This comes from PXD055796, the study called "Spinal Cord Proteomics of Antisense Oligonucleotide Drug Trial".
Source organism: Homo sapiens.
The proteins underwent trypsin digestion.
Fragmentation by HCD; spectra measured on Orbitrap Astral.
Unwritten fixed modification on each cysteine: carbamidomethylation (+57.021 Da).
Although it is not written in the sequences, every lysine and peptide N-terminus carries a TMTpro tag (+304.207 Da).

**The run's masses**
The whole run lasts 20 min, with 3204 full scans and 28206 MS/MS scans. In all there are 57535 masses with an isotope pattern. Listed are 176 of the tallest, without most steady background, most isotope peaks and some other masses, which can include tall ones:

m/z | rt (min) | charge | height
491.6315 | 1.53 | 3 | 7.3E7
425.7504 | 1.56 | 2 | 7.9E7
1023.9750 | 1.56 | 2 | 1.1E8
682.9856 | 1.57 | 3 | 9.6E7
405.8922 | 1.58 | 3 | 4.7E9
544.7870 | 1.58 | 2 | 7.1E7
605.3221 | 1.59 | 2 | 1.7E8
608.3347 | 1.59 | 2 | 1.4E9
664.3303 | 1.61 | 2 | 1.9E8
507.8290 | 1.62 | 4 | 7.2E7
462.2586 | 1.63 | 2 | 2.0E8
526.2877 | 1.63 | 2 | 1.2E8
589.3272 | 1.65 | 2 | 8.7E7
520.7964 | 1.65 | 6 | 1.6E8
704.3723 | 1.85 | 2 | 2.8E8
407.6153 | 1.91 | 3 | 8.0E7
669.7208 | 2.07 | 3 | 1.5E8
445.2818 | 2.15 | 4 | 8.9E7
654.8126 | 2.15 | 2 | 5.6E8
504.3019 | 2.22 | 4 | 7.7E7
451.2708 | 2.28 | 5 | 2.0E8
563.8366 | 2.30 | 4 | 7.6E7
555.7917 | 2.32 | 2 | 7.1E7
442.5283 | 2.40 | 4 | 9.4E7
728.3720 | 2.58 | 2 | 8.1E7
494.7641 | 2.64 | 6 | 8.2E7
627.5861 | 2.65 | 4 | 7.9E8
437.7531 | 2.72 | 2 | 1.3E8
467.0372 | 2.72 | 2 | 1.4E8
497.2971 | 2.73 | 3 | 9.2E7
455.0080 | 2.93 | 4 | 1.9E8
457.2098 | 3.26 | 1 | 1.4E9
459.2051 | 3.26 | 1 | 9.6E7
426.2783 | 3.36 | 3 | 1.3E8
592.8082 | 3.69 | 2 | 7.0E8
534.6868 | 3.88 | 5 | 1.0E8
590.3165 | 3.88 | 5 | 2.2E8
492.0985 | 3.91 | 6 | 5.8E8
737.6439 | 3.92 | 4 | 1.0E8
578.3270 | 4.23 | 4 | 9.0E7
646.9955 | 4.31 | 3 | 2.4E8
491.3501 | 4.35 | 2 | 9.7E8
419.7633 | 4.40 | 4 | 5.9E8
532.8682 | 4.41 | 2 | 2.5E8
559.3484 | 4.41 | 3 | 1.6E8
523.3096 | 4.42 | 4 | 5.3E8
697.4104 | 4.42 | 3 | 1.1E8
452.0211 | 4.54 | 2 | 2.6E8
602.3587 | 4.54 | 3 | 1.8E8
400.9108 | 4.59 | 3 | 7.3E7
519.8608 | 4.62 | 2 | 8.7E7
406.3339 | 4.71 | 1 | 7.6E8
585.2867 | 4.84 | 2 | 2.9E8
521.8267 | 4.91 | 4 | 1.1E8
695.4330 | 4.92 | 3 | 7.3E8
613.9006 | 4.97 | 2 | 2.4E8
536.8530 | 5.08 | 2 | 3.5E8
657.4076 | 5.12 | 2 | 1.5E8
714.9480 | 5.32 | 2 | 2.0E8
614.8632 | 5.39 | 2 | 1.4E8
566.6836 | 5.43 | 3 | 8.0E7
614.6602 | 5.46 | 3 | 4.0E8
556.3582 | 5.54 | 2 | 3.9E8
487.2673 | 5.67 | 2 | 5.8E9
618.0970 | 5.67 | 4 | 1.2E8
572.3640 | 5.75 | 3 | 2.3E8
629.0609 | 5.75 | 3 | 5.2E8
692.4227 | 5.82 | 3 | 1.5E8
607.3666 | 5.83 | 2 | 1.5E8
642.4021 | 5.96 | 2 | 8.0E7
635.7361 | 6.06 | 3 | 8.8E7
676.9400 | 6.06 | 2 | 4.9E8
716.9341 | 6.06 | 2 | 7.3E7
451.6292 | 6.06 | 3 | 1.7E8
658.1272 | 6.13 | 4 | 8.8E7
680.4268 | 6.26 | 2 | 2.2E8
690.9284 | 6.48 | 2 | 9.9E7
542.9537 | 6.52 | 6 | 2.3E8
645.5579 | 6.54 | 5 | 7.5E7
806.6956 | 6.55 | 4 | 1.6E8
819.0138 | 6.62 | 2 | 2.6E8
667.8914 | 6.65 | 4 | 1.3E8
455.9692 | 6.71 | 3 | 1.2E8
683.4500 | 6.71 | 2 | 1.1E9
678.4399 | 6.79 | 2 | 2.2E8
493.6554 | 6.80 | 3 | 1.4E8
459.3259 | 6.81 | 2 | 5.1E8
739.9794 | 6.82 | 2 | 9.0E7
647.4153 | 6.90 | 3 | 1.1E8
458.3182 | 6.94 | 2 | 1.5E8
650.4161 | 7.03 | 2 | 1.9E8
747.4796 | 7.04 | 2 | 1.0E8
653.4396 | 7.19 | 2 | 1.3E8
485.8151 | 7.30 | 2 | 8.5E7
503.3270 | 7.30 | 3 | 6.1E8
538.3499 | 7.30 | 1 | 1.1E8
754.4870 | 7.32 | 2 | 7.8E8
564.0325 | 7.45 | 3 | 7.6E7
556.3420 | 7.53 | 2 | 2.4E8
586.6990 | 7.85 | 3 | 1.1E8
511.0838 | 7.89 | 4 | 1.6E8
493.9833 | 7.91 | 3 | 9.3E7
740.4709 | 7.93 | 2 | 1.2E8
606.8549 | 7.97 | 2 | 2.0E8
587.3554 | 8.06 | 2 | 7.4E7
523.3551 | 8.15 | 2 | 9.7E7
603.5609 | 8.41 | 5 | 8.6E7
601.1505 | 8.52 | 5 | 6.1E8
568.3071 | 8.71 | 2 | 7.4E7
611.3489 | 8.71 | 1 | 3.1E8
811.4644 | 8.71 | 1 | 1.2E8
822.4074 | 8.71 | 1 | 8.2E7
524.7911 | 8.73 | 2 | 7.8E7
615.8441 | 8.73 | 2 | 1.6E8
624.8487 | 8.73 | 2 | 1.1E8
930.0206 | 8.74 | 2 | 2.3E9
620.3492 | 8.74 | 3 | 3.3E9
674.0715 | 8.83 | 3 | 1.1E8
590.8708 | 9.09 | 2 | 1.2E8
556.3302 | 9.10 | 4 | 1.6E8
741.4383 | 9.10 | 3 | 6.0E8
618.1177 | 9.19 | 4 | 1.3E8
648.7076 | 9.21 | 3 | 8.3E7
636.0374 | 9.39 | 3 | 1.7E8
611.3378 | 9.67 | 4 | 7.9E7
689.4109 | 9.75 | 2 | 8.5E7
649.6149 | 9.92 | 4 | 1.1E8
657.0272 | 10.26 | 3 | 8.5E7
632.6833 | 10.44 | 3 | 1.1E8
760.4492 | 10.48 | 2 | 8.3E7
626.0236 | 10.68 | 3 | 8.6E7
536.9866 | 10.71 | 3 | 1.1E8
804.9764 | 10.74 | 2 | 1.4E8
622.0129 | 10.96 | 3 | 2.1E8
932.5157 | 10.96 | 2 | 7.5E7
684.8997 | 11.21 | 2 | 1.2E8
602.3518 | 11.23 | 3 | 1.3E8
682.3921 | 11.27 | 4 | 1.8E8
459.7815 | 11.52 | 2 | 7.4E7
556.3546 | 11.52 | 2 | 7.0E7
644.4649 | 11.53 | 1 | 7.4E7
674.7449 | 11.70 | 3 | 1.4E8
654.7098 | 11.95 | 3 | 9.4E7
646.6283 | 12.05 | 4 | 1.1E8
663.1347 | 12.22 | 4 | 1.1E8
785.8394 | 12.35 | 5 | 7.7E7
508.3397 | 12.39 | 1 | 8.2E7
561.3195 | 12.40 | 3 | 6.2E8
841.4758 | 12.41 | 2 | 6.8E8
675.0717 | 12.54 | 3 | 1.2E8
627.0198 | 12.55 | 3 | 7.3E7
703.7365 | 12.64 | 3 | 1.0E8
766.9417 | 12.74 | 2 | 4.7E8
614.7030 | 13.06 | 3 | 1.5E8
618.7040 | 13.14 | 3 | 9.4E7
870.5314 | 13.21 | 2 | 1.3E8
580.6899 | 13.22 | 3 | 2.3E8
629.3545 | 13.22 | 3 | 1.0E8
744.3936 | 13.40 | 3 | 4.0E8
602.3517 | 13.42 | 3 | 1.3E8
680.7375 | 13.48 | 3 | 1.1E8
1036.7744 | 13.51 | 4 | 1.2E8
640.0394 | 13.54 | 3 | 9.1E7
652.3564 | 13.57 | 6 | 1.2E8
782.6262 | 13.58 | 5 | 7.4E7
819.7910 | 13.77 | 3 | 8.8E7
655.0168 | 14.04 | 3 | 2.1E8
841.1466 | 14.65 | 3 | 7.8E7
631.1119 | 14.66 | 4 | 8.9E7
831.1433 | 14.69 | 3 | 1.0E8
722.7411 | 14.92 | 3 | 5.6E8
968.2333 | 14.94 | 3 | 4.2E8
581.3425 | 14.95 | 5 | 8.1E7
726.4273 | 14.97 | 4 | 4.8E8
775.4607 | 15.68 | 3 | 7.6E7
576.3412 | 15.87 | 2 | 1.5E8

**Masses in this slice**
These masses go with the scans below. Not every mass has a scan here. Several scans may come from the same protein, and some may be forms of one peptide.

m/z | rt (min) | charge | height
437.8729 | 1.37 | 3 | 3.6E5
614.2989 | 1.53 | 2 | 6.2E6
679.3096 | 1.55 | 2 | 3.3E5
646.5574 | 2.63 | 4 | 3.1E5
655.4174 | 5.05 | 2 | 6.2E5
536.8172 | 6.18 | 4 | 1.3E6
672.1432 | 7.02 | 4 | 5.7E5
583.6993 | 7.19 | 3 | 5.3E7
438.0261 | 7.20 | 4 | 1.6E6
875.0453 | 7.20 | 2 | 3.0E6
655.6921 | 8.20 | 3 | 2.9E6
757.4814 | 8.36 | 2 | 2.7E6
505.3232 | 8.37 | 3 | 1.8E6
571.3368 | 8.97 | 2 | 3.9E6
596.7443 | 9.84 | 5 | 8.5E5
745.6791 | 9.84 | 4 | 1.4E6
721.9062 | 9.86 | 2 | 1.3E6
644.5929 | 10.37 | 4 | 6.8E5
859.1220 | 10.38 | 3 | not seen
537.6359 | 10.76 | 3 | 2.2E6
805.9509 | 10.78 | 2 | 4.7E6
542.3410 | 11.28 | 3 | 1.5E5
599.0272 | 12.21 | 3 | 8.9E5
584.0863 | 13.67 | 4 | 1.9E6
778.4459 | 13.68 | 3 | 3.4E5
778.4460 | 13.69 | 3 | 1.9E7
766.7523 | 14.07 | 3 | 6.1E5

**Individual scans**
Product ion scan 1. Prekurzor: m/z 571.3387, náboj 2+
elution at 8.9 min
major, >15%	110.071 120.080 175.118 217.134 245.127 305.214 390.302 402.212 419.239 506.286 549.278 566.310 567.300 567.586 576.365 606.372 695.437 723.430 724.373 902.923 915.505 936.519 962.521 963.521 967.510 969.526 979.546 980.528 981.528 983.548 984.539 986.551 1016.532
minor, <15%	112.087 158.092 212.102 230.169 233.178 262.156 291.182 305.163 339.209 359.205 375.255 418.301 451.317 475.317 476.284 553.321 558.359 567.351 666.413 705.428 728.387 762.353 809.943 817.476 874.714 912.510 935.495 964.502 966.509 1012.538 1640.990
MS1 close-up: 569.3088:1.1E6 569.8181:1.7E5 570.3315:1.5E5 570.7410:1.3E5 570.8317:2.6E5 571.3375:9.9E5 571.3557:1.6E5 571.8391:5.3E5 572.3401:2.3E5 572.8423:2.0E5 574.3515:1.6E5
Marked peaks: immonium R-NH3 at 112.09 | immonium F at 120.08 | y1-NH3 at 158.09 | y1 at 175.12 | y2-NH3 at 305.16 | tag ion at 305.21 | a1 at 390.30 | y3-NH3 at 402.21 | b1 at 418.30 | y3 at 419.24 | b2 at 475.32 | y4-NH3 at 549.28 | b3-H2O at 558.36 | y4 at 566.31 | b3 at 576.37 | a4 at 695.44 | b4-H2O at 705.43 | b4 at 723.43 | y6 at 724.37
Ranked matches:
1) LGTFPFR - 0.95
Protein: 4-hydroxy-2-oxoglutarate aldolase, mitochondrial (HOGA1, Q86XE5)

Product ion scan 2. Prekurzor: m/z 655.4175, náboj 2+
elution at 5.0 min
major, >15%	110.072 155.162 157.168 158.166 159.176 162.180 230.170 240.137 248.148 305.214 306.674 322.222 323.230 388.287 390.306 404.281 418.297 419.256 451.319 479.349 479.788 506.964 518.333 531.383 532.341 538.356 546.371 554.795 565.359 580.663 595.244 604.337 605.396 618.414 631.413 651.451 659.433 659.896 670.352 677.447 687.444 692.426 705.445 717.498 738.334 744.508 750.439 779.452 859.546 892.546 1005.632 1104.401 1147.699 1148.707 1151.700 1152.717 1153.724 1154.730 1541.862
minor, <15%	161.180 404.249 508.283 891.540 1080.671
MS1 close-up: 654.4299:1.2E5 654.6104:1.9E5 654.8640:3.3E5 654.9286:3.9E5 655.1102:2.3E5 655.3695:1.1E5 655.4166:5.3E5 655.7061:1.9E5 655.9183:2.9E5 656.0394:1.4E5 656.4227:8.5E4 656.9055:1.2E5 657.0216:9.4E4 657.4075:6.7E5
Marked peaks: tag ion at 305.21 | a1 at 390.31 | b1 at 418.30 | y1 at 451.32 | b2 at 531.38 | y3 at 605.40 | b3 at 618.41 | a4 at 677.45 | b4-H2O at 687.44 | y4 at 692.43 | b4 at 705.45 | y5 at 779.45 | y6 at 892.55
Ranked matches:
1) LLSSPGK - 0.50
2) LISSPGK - 0.50
These differ only by I and L, which have the same mass.
Protein: PDZ domain-containing protein 2 (PDZD2, O15018) (or a close relative)

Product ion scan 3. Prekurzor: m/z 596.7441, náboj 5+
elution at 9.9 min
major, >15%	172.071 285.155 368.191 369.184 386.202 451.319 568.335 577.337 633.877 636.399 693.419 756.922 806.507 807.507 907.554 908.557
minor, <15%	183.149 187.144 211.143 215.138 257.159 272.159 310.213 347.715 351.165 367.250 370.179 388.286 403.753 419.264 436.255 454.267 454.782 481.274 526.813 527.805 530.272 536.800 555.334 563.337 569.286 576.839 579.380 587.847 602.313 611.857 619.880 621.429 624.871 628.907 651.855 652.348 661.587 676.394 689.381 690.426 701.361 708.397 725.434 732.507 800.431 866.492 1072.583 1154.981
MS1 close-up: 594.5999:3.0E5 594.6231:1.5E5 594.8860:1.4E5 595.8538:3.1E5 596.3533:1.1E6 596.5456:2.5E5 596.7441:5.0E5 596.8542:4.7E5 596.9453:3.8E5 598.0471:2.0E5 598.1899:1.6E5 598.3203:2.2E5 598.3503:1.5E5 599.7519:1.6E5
Marked peaks: internal PLV at 310.21 | y1 at 451.32 | b4++ at 526.81 | y7++ at 536.80 | b5-H2O++ at 568.34 | b5++ at 577.34 | y8++ at 602.31 | y3 at 621.43 | b6-H2O++ at 624.87 | b6++ at 633.88 | y9++ at 651.86 | b7++ at 690.43 | y10++ at 708.40 | b8-NH3++ at 725.43 | y11++ at 756.92 | y12++ at 800.43 | y7 at 1072.58
Ranked matches:
1) EKGETLLSPLVMCGPHGLK picked at isotope +1 - 0.99
Protein: Tight junction protein 1 (TJP1, Q07157)

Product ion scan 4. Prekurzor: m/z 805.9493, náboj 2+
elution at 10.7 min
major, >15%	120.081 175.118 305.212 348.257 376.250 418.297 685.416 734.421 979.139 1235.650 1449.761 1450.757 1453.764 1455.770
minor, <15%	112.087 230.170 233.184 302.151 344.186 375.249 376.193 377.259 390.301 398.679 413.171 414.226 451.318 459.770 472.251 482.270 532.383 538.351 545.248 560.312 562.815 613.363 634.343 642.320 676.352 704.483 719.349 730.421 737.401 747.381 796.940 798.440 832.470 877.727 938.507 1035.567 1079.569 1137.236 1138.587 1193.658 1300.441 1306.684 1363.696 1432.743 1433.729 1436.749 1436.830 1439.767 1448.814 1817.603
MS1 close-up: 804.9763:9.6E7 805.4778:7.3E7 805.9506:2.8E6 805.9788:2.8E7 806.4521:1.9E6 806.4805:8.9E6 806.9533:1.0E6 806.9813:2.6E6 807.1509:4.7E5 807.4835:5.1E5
Marked peaks: immonium R-NH3 at 112.09 | immonium F at 120.08 | y1 at 175.12 | internal PGF at 302.15 | tag ion at 305.21 | a1 at 348.26 | y4 at 376.19 | b1 at 376.25 | y5-NH3 at 472.25 | y6 at 560.31 | y8 at 730.42 | b5 at 734.42 | parent-H2O++ at 796.94 | b7 at 938.51 | y12 at 1138.59 | y13 at 1235.65
Ranked matches:
1) APGFGFGIAISGGR - 0.99
Protein: Tight junction protein 1 (TJP1, Q07157)

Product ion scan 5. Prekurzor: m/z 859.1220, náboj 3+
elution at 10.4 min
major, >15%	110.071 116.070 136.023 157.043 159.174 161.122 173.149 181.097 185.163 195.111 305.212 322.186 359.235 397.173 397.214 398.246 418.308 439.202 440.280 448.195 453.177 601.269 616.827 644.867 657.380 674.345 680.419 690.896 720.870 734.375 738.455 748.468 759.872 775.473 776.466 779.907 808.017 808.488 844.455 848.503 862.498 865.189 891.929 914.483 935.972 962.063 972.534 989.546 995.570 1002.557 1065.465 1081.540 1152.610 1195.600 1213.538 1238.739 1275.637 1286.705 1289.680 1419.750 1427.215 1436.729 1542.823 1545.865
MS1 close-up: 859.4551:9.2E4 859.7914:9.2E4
Marked peaks: immonium H at 110.07 | tag ion at 305.21 | y2 at 322.19 | internal FHY at 448.20 | a5 at 748.47 | b5 at 776.47 | y7-NH3 at 844.46 | y14-NH3++ at 891.93 | b13++ at 914.48 | y15++ at 935.97 | y8-NH3 at 972.53 | y8 at 989.55 | b7 at 1002.56 | y9 at 1152.61 | b9 at 1286.71 | y10 at 1289.68 | y11 at 1436.73
Ranked matches:
1) VMGLAPEHFHYQILNQAFR - 0.99
Protein: Haloacid dehalogenase-like hydrolase domain-containing protein 2 (HDHD2, Q9H0R4)

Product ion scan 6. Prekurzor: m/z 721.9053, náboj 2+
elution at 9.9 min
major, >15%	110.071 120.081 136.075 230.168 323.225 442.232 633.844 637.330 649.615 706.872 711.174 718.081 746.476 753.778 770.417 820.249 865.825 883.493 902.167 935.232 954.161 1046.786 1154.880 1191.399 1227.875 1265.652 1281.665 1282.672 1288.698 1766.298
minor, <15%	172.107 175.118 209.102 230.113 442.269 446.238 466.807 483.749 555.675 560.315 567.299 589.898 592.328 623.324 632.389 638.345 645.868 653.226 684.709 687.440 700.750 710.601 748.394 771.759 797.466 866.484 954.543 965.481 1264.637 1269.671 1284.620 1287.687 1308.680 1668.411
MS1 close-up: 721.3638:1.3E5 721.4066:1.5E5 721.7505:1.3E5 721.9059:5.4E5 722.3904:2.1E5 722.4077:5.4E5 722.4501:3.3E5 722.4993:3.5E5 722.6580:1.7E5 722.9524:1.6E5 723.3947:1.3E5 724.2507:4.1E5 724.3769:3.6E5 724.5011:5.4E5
Relative to scan 4, this peptide measures about 168.09 Da lighter. The peaks in common include that scan's y1 and y6. Moved by the same mass: scan 4's b7 to 770.42 (b5 here).
Marked peaks: immonium F at 120.08 | y1 at 175.12 | y6 at 560.32 | b5 at 770.42 | b6 at 883.49 | b7 at 954.54
Ranked matches:
1) GFGFGIAISGGR - 0.60
Protein: Tight junction protein 1 (TJP1, Q07157), if the peptide is right

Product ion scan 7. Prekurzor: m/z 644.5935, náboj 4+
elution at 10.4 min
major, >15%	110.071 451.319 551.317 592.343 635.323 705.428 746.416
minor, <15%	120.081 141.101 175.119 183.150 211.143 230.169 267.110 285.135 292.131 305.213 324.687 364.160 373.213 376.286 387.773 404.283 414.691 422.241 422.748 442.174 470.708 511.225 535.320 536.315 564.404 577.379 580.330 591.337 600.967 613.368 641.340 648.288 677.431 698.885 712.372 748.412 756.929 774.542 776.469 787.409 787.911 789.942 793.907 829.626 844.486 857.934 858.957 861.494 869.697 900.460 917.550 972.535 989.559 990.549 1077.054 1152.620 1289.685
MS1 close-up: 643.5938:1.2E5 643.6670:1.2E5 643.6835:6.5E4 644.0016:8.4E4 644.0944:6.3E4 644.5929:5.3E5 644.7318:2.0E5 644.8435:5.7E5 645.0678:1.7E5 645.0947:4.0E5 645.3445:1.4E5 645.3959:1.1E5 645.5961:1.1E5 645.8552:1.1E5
The same neutral mass as scan 5, at another charge and at about the same time. The peaks in common include scan 5's b5, y8, y9 and y10.
Marked peaks: immonium H at 110.07 | immonium F at 120.08 | y1 at 175.12 | tag ion at 305.21 | internal PEH at 364.16 | a1 at 376.29 | b1 at 404.28 | b2 at 535.32 | b3 at 592.34 | y5 at 635.32 | internal PEHFH at 648.29 | a4 at 677.43 | b4 at 705.43 | b10++ at 712.37 | y6 at 748.41 | b5 at 776.47 | y12++ at 787.41 | b11++ at 793.91 | b12++ at 857.93 | y7 at 861.49 | y14++ at 900.46 | y8-NH3 at 972.54 | y8 at 989.56 | y9 at 1152.62 | y10 at 1289.69
Ranked matches:
1) VMGLAPEHFHYQILNQAFR - 0.99
Protein: Haloacid dehalogenase-like hydrolase domain-containing protein 2 (HDHD2, Q9H0R4)

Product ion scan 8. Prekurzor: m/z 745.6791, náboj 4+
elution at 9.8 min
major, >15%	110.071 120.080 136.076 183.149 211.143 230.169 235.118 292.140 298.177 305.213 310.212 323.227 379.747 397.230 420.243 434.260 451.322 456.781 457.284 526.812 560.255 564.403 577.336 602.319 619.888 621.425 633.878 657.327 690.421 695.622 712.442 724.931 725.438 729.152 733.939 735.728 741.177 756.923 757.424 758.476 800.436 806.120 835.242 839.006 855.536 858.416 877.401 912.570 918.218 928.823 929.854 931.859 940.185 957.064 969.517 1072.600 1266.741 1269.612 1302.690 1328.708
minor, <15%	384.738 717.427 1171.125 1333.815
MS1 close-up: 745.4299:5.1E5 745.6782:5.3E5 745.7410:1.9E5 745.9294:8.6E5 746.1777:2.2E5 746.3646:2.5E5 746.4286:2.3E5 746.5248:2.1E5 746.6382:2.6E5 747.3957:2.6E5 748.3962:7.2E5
Marked peaks: immonium H at 110.07 | internal PL-CO at 183.15 | internal PL at 211.14 | internal PH at 235.12 | internal GPH at 292.14 | internal LSP at 298.18 | tag ion at 305.21 | internal PLV at 310.21 | y4++ at 379.75 | b1 at 434.26 | y1 at 451.32 | y6++ at 456.78 | y6++ isotope at 457.28 | b4++ at 526.81 | y2 at 564.40 | b5++ at 577.34 | y8++ at 602.32 | y3 at 621.43 | b6++ at 633.88 | b7++ at 690.42 | b8-H2O++ at 724.93 | b8-NH3++ at 725.44 | b8++ at 733.94 | parent-NH3++++ at 741.18 | y11++ at 756.92 | y11++ isotope at 757.42 | y4 at 758.48 | y12++ at 800.44 | b10++ at 839.01 | y5 at 855.54 | y6 at 912.57 | y7 at 1072.60 | b16-NH3++ at 1171.13 | b6 at 1266.74 | y9 at 1302.69
Ranked matches:
1) EKGETLLSPLVMCGPHGLK picked at isotope +1 - 0.99
Protein: Tight junction protein 1 (TJP1, Q07157)

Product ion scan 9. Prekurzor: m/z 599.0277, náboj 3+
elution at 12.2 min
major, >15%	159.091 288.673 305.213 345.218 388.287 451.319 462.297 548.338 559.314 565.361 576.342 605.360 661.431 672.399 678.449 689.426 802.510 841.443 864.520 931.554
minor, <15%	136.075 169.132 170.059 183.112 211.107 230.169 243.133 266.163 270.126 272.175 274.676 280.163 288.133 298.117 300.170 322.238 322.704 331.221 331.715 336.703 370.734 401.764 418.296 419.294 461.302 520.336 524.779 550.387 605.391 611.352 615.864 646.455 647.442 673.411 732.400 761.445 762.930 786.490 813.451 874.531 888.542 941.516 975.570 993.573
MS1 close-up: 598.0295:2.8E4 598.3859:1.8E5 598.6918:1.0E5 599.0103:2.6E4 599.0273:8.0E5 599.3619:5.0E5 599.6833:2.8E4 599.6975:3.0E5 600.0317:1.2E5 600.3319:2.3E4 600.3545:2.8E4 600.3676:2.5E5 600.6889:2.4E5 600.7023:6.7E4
Marked peaks: immonium W at 159.09 | internal IE at 243.13 | internal WL-CO at 272.18 | y2-NH3++ at 274.68 | b2-NH3++ at 280.16 | b2++ at 288.67 | internal WL at 300.17 | tag ion at 305.21 | b3-NH3++ at 336.70 | b3++ at 345.22 | b4++ at 401.76 | y1 at 451.32 | b1 at 462.30 | a2 at 548.34 | b6++ at 559.31 | y2 at 565.36 | b2 at 576.34 | b7++ at 615.86 | a3 at 661.43 | b3-NH3 at 672.40 | y3 at 678.45 | b3 at 689.43 | b4 at 802.51 | y4 at 864.52 | b5 at 931.55 | y5-H2O at 975.57 | y5 at 993.57
Ranked matches:
1) R[Deamidated]NLIEWLNK - 0.75
2) RN[Deamidated]LIEWLNK - 0.10
Same sequence; the site is what is uncertain.
Protein: Carboxymethylenebutenolidase homolog (CMBL, Q96DG6)

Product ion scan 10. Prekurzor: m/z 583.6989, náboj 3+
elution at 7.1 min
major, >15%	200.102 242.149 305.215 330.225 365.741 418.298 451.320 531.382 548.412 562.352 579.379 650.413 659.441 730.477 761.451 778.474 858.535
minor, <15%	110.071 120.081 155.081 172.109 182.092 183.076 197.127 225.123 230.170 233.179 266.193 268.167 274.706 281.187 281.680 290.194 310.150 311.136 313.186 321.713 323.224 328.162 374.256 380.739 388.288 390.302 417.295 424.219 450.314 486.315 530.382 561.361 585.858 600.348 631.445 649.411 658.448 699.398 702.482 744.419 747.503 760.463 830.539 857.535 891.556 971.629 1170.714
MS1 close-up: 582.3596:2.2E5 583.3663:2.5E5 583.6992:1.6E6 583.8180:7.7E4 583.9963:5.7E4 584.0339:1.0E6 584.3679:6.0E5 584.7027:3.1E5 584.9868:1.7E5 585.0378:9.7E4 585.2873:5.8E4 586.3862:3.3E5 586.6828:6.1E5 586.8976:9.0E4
Marked peaks: internal QA-CO at 172.11 | internal QA at 200.10 | internal LQ at 242.15 | y2-NH3++ at 281.68 | y2++ at 290.19 | tag ion at 305.22 | internal LQA at 313.19 | internal QAQ at 328.16 | a1 at 390.30 | b1 at 418.30 | y1 at 451.32 | b2 at 531.38 | y2-NH3 at 562.35 | y2 at 579.38 | a3 at 631.45 | y3 at 650.41 | b3 at 659.44 | a4 at 702.48 | b4 at 730.48 | y4-H2O at 760.46 | y4-NH3 at 761.45 | y4 at 778.47 | a5 at 830.54 | b5 at 858.54 | y5 at 891.56 | b6 at 971.63 | b8 at 1170.71
Ranked matches:
1) LLQAQLQAQK - 0.99
Protein: Pre-B-cell leukemia transcription factor-interacting protein 1 (PBXIP1, Q96AQ6)

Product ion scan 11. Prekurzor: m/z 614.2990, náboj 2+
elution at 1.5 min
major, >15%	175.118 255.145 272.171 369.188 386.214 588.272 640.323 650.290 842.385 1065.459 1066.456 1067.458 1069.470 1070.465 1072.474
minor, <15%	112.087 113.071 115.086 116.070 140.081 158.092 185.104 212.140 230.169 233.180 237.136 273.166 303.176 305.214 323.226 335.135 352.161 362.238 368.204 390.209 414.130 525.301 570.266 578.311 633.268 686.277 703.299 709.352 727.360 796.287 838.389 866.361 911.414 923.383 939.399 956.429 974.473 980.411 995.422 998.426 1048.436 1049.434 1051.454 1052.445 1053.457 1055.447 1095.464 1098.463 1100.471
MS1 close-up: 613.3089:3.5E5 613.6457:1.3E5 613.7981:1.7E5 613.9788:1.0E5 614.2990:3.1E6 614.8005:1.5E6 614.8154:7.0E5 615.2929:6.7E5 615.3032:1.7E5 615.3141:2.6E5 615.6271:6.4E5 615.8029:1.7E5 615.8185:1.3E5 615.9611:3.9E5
Marked peaks: immonium R-NH3 at 112.09 | y1-NH3 at 158.09 | y1 at 175.12 | y2-NH3 at 255.15 | y2 at 272.17 | tag ion at 305.21 | b1 at 362.24 | y3-H2O at 368.20 | y3-NH3 at 369.19 | y3 at 386.21 | b2 at 525.30 | y5-H2O at 570.27 | y5 at 588.27 | b3 at 640.32 | y6-NH3 at 686.28 | y6 at 703.30 | b4-H2O at 709.35 | b4 at 727.36 | b5 at 842.39 | y7 at 866.36 | b6-NH3 at 939.40 | b6 at 956.43
Ranked matches:
1) GYDSDNPR - 0.99
Protein: Methylmalonyl-CoA mutase, mitochondrial (MMUT, P22033)

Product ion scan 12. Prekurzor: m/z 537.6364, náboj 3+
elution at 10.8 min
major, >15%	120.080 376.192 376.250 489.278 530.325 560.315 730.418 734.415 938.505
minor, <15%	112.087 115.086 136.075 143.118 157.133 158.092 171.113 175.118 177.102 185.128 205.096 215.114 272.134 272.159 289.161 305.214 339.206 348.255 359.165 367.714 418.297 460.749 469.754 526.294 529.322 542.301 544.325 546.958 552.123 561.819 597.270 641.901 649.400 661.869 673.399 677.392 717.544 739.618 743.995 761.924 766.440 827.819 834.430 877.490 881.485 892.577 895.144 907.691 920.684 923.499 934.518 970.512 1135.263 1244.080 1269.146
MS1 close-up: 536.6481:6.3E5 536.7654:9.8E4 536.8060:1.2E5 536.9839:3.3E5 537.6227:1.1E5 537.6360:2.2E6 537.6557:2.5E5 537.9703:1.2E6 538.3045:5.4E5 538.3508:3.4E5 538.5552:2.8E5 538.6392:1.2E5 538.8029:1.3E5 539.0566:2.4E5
The same neutral mass as scan 4, in a different charge state and at about the same time. Shared peaks include scan 4's b1, b5, b7, y1, y4, y6 and y8.
Marked peaks: immonium R-NH3 at 112.09 | immonium F at 120.08 | internal GI-CO at 143.12 | internal IA-CO at 157.13 | y1-NH3 at 158.09 | internal GI at 171.11 | y1 at 175.12 | internal GF-CO at 177.10 | internal IA at 185.13 | internal GF at 205.10 | y2-NH3 at 215.11 | y3-NH3 at 272.13 | internal AIS at 272.16 | y3 at 289.16 | tag ion at 305.21 | a1 at 348.26 | y4-NH3 at 359.17 | y4 at 376.19 | b1 at 376.25 | y5 at 489.28 | b3 at 530.33 | y6-H2O at 542.30 | y6 at 560.32 | a4 at 649.40 | y7 at 673.40 | b4 at 677.39 | y8 at 730.42 | b5 at 734.42 | y9 at 877.49 | b6 at 881.49 | y10 at 934.52 | b7 at 938.51
Ranked matches:
1) APGFGFGIAISGGR - 0.99
Protein: Tight junction protein 1 (TJP1, Q07157)

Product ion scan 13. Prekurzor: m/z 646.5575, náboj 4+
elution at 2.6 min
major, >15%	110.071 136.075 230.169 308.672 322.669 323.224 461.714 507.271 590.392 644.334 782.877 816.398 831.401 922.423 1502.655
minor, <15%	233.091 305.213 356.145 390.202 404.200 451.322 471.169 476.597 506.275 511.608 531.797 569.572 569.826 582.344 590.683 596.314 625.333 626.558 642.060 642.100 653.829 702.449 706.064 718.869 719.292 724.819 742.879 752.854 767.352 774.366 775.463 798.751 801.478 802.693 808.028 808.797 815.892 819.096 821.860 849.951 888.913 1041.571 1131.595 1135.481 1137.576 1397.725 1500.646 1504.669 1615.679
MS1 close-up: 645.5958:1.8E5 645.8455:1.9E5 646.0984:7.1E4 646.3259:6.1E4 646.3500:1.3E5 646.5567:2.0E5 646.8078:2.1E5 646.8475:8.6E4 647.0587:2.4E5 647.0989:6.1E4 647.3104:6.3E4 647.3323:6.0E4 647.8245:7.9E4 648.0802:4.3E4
Marked peaks: immonium H at 110.07 | immonium Y at 136.08 | tag ion at 305.21 | b3++ at 322.67 | internal PEE at 356.15 | b4++ at 404.20 | y1 at 451.32 | b5++ at 461.71 | internal DPEE at 471.17 | b2 at 507.27 | y5++ at 531.80 | y2-NH3 at 590.39 | y6++ at 596.31 | parent-H2O++++ at 642.06 | b3 at 644.33 | y7++ at 653.83 | y9-NH3++ at 774.37 | y9++ at 782.88 | y10++ at 831.40 | y11++ at 888.91 | b5 at 922.42
Ranked matches:
1) SN[Deamidated]HYDPEEDEEYYRK - 0.98
Protein: Tight junction protein 1 (TJP1, Q07157)

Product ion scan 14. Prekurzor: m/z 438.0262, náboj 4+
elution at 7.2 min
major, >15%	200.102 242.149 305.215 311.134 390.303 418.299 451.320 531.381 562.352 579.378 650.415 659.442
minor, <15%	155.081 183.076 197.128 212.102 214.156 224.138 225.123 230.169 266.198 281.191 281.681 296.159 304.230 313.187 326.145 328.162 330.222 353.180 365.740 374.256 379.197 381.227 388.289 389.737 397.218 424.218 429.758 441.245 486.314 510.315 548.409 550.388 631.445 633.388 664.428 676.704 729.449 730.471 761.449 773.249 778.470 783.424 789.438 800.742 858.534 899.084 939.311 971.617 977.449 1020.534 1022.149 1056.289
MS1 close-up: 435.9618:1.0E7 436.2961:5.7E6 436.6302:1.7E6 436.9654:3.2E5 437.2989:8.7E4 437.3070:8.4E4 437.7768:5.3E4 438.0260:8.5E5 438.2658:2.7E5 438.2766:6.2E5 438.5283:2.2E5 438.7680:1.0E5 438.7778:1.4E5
The same neutral mass as scan 10, in a different charge state and at about the same time. Recurring here: that scan's b3, b4, b5, b6, y1, y2, y3 and y4.
Marked peaks: internal QA at 200.10 | internal LQ-CO at 214.16 | internal LQ at 242.15 | y2-NH3++ at 281.68 | tag ion at 305.22 | internal LQA at 313.19 | internal QAQ at 328.16 | y4-NH3++ at 381.23 | y4++ at 389.74 | a1 at 390.30 | b1 at 418.30 | internal LQAQ at 441.25 | y1 at 451.32 | y6++ at 510.32 | b2 at 531.38 | y2-NH3 at 562.35 | y2 at 579.38 | a3 at 631.45 | y3-NH3 at 633.39 | y3 at 650.42 | b3 at 659.44 | b4 at 730.47 | y4-NH3 at 761.45 | y4 at 778.47 | b5 at 858.53 | b6 at 971.62
Ranked matches:
1) LLQAQLQAQK - 0.99
Protein: Pre-B-cell leukemia transcription factor-interacting protein 1 (PBXIP1, Q96AQ6)

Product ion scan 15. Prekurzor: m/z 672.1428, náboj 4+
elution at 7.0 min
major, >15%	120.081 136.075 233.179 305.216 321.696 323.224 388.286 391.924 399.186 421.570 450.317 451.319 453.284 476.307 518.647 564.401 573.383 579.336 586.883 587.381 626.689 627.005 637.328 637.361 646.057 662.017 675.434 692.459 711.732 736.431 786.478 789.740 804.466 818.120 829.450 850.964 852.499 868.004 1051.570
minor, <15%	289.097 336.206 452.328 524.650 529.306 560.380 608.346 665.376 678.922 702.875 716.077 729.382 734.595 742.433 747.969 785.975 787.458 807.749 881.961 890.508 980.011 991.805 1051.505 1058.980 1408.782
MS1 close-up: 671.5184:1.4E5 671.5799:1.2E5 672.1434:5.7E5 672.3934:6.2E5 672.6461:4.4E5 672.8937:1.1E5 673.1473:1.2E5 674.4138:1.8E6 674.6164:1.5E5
Marked peaks: immonium Y at 136.08 | internal CQ at 289.10 | tag ion at 305.22 | b3++ at 321.70 | b5+++ at 391.92 | internal PSVD at 399.19 | y1 at 451.32 | b7+++ at 453.28 | b9+++ at 524.65 | b2 at 529.31 | y2 at 564.40 | b5++ at 587.38 | b12+++ at 665.38 | y3-NH3 at 675.43 | y3 at 692.46 | b9++ at 786.48 | y4 at 852.50 | b10++ at 868.00
Ranked matches:
1) HSLVKPSVDYVCQLK - 0.99
Protein: Glutathione S-transferase LANCL1 (LANCL1, O43813)

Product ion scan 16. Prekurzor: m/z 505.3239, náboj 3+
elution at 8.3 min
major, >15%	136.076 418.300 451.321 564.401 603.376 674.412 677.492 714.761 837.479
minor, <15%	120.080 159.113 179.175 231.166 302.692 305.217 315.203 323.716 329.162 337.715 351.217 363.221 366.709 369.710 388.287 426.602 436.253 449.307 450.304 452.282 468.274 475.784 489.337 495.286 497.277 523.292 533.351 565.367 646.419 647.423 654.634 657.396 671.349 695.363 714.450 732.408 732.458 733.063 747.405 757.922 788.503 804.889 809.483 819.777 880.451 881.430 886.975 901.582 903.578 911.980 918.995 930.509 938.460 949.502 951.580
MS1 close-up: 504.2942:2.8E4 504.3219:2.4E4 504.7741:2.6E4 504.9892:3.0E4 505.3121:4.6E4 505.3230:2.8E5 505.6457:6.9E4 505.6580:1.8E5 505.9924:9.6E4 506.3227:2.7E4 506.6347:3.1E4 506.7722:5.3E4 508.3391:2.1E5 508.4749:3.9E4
Marked peaks: immonium Y at 136.08 | tag ion at 305.22 | b1 at 418.30 | y1 at 451.32 | b2 at 489.34 | y2 at 564.40 | b3 at 603.38 | a4 at 646.42 | b4-NH3 at 657.40 | b4 at 674.41 | y3 at 677.49 | a5 at 809.48 | b5 at 837.48
Ranked matches:
1) IANAYIIK - 0.99
Protein: Regulator of microtubule dynamics protein 1 (RMDN1, Q96DB5)

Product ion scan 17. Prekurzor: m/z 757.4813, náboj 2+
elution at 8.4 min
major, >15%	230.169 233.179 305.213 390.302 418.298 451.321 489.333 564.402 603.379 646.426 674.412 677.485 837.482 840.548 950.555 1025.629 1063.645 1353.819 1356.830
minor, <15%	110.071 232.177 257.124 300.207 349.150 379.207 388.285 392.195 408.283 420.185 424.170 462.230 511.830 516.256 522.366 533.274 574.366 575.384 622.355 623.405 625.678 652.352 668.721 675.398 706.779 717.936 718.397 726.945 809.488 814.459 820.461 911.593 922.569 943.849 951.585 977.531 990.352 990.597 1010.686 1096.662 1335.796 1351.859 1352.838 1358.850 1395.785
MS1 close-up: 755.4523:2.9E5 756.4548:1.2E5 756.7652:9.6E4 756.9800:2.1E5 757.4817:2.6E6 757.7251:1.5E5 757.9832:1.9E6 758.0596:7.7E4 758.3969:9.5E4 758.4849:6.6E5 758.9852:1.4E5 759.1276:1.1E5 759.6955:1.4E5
Same neutral mass as scan 16, at another charge and at about the same time. Shared peaks include scan 16's b1, b2, b3, b4, b5, y1, y2 and y3.
Marked peaks: internal ANA at 257.12 | tag ion at 305.21 | internal NAY at 349.15 | a1 at 390.30 | b1 at 418.30 | internal ANAY at 420.19 | y1 at 451.32 | internal NAYI at 462.23 | b2 at 489.33 | y2 at 564.40 | a3 at 575.38 | b3 at 603.38 | b4 at 674.41 | y3 at 677.49 | a5 at 809.49 | b5-NH3 at 820.46 | b5 at 837.48 | y4 at 840.55 | y5 at 911.59 | a6 at 922.57 | b6 at 950.56 | y6 at 1025.63 | b7 at 1063.65 | y7 at 1096.66
Ranked matches:
1) IANAYIIK - 0.99
Protein: Regulator of microtubule dynamics protein 1 (RMDN1, Q96DB5)

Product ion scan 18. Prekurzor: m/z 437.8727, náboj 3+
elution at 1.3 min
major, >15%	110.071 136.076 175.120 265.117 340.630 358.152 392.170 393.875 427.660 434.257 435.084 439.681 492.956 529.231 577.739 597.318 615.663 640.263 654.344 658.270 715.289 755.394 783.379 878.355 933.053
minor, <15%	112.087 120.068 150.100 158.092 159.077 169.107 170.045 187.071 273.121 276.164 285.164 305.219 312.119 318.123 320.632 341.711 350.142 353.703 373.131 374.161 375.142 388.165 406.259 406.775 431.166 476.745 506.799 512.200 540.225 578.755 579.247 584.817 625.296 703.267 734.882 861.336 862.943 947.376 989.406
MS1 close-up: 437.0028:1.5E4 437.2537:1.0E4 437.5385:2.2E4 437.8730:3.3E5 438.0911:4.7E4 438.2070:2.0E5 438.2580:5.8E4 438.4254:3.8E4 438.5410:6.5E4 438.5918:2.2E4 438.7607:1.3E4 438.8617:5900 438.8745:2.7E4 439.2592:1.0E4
Marked peaks: immonium H at 110.07 | immonium R-NH3 at 112.09 | immonium Y at 136.08 | y1-NH3 at 158.09 | internal GE-CO at 159.08 | y1 at 175.12 | internal GE at 187.07 | y4++ at 265.12 | y2-NH3 at 318.12 | y5-H2O++ at 320.63 | y6++ at 358.15 | y3-H2O at 374.16 | y3-NH3 at 375.14 | y3 at 392.17 | a1 at 406.26 | y7-NH3++ at 431.17 | b1 at 434.26 | y7++ at 439.68 | y4-NH3 at 512.20 | y4 at 529.23 | b2 at 597.32 | y5-H2O at 640.26 | b3 at 654.34 | y5 at 658.27 | y6 at 715.29 | b4 at 783.38 | y7-NH3 at 861.34 | y7 at 878.36
Ranked matches:
1) EYGEHGCR - 0.99
Protein: Glutathione S-transferase LANCL1 (LANCL1, O43813)

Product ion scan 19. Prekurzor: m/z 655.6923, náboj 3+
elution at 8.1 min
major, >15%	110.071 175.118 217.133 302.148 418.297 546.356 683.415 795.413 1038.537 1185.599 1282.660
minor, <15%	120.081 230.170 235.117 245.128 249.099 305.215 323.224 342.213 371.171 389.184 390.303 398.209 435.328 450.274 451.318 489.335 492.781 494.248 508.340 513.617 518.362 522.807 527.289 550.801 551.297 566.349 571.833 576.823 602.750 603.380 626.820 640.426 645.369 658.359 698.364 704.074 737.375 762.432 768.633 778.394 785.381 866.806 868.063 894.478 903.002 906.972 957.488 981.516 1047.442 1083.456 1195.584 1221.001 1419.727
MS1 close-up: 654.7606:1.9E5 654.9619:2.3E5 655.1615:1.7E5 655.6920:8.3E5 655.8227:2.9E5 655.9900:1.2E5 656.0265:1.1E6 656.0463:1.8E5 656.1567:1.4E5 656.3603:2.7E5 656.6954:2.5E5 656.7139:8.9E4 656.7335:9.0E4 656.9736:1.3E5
Marked peaks: immonium H at 110.07 | immonium F at 120.08 | y1 at 175.12 | internal PF-CO at 217.13 | internal HP at 235.12 | internal PF at 245.13 | internal PFG at 302.15 | tag ion at 305.22 | b3++ at 342.21 | internal PFGS at 389.18 | a1 at 390.30 | y7++ at 398.21 | b1 at 418.30 | b6++ at 492.78 | a2 at 518.36 | b7-H2O++ at 527.29 | b2 at 546.36 | y5 at 551.30 | b8-H2O++ at 576.82 | b3 at 683.42 | y6 at 698.36 | y7-NH3 at 778.39 | y7 at 795.41 | y8 at 894.48 | y9 at 981.52 | y10 at 1038.54 | y11 at 1185.60 | y12 at 1282.66 | y13 at 1419.73
Ranked matches:
1) IQHPFGSVPFGYGVR - 0.99
Protein: Sterol 26-hydroxylase, mitochondrial (CYP27A1, Q02318)

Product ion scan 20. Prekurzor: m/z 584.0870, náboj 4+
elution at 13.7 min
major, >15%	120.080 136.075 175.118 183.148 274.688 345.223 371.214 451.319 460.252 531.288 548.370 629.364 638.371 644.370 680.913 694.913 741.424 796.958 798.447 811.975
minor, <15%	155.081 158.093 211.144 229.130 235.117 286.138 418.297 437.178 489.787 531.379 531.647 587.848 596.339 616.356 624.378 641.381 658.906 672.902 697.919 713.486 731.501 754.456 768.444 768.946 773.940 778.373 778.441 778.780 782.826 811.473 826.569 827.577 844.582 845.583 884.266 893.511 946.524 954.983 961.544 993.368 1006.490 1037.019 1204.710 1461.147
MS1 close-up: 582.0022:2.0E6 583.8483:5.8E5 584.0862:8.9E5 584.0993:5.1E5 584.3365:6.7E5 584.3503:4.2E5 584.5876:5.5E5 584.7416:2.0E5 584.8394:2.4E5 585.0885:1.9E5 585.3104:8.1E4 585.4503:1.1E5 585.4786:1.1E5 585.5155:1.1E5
Marked peaks: immonium F at 120.08 | internal GP at 155.08 | y1-NH3 at 158.09 | y1 at 175.12 | internal PI-CO at 183.15 | internal PI at 211.14 | y2-NH3 at 229.13 | internal ADV at 286.14 | y3 at 345.22 | y7++ at 371.21 | y4 at 460.25 | b6++ at 489.79 | y5 at 531.29 | b8++ at 587.85 | b9-H2O++ at 629.36 | b9++ at 638.37 | y6 at 644.37 | b10++ at 694.91 | y7 at 741.42 | b11++ at 768.44 | b11++ isotope at 768.95 | parent+++ at 778.44 | parent+++ isotope at 778.78 | b12++ at 796.96 | y8 at 798.45 | b14-NH3++ at 893.51 | b6-NH3 at 961.54
Ranked matches:
1) EAGFLRPVTIFGPIADVAR - 0.99
Protein: Tight junction protein 1 (TJP1, Q07157)

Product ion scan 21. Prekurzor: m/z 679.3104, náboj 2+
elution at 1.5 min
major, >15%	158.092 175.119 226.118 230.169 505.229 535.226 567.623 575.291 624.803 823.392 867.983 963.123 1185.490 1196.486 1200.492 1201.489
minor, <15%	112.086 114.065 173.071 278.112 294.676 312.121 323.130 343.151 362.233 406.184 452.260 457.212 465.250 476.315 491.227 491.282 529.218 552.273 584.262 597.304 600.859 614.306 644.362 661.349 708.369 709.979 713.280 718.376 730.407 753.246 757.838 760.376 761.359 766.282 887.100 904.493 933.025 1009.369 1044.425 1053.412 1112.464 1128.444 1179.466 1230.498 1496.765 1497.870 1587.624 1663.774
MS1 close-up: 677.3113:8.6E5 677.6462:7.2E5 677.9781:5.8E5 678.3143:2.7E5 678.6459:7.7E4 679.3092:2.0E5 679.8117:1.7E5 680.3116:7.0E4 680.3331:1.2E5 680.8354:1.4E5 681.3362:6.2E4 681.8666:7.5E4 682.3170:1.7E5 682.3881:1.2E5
Marked peaks: immonium R-NH3 at 112.09 | y1-NH3 at 158.09 | y1 at 175.12 | y3 at 406.18 | b1 at 465.25 | y4 at 535.23 | b2 at 552.27 | b4 at 708.37 | b5 at 823.39 | b7 at 1112.46
Ranked matches:
1) CSGVDECAR - 0.99
Protein: Pre-B-cell leukemia transcription factor-interacting protein 1 (PBXIP1, Q96AQ6)

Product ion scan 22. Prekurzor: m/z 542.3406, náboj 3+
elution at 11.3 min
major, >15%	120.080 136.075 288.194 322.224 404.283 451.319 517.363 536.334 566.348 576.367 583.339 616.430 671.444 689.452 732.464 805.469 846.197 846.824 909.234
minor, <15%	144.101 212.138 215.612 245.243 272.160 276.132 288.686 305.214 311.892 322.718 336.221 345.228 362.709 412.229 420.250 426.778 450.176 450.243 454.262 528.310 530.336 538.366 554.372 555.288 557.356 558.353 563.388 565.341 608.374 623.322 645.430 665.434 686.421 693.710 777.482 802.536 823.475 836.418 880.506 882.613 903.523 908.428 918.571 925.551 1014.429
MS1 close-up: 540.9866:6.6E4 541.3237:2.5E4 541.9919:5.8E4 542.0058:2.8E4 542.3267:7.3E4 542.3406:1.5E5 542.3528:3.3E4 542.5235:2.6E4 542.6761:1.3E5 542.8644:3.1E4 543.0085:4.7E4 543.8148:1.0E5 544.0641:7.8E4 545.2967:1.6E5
Marked peaks: internal GTL at 272.16 | tag ion at 305.21 | y1 at 451.32 | parent-H2O+++ at 536.33 | b3-H2O at 558.35 | y2 at 566.35 | b3 at 576.37 | b4-H2O at 671.44 | b4 at 689.45 | b5 at 802.54 | y5-H2O at 805.47
Ranked matches:
1) IGTLLGTVDK - 0.99
Protein: Eukaryotic translation initiation factor 3 subunit F (EIF3F, O00303)

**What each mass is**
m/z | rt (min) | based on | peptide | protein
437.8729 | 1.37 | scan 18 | EYGEHGCR | LANCL1
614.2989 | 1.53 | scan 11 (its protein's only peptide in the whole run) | GYDSDNPR | MMUT (rests on one peptide)
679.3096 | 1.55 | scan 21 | CSGVDECAR | PBXIP1
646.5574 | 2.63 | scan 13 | SN[Deamidated]HYDPEEDEEYYRK | TJP1
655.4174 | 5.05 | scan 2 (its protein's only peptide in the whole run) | LLSSPGK (I or L uncertain) | PDZD2 (or a close relative) (rests on one peptide)
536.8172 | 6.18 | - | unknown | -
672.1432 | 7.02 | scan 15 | HSLVKPSVDYVCQLK | LANCL1
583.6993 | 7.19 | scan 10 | LLQAQLQAQK | PBXIP1
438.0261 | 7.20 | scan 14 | LLQAQLQAQK | PBXIP1
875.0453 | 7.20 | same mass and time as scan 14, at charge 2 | LLQAQLQAQK | PBXIP1
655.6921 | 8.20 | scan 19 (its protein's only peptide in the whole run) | IQHPFGSVPFGYGVR | CYP27A1 (rests on one peptide)
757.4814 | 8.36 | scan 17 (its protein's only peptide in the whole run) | IANAYIIK | RMDN1 (rests on one peptide)
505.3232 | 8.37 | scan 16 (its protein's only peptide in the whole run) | IANAYIIK | RMDN1 (rests on one peptide)
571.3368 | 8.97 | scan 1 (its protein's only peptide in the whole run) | LGTFPFR | HOGA1 (rests on one peptide)
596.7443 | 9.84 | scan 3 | EKGETLLSPLVMCGPHGLK picked at isotope +1 | TJP1
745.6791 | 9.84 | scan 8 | EKGETLLSPLVMCGPHGLK picked at isotope +1 | TJP1
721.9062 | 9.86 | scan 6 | GFGFGIAISGGR (uncertain) | TJP1, if the peptide is right
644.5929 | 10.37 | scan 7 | VMGLAPEHFHYQILNQAFR | HDHD2
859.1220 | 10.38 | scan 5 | VMGLAPEHFHYQILNQAFR | HDHD2
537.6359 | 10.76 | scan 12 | APGFGFGIAISGGR | TJP1
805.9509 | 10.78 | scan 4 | APGFGFGIAISGGR | TJP1
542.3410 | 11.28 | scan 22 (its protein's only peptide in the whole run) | IGTLLGTVDK | EIF3F (rests on one peptide)
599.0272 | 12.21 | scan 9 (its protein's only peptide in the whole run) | R[Deamidated]NLIEWLNK (site uncertain) | CMBL (rests on one peptide)
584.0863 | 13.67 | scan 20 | EAGFLRPVTIFGPIADVAR | TJP1
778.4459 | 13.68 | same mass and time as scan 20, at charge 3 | EAGFLRPVTIFGPIADVAR | TJP1
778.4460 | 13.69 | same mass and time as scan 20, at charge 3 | EAGFLRPVTIFGPIADVAR | TJP1
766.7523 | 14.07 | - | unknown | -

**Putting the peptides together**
- Scans 3, 4, 8, 12, 13 and 20: 4 peptides of Tight junction protein 1 (TJP1, Q07157). These scans cover residues 29-42, 640-658, 1343-1357 and 1688-1706 of its 1748 residues. Scan 6 may belong here too.
- Scans 10, 14 and 21: 2 peptides of Pre-B-cell leukemia transcription factor-interacting protein 1 (PBXIP1, Q96AQ6). These scans cover residues 284-293 and 588-596 of its 731 residues.
- Scans 15 and 18: 2 peptides of Glutathione S-transferase LANCL1 (LANCL1, O43813). These scans cover residues 241-255 and 357-364 of its 399 residues.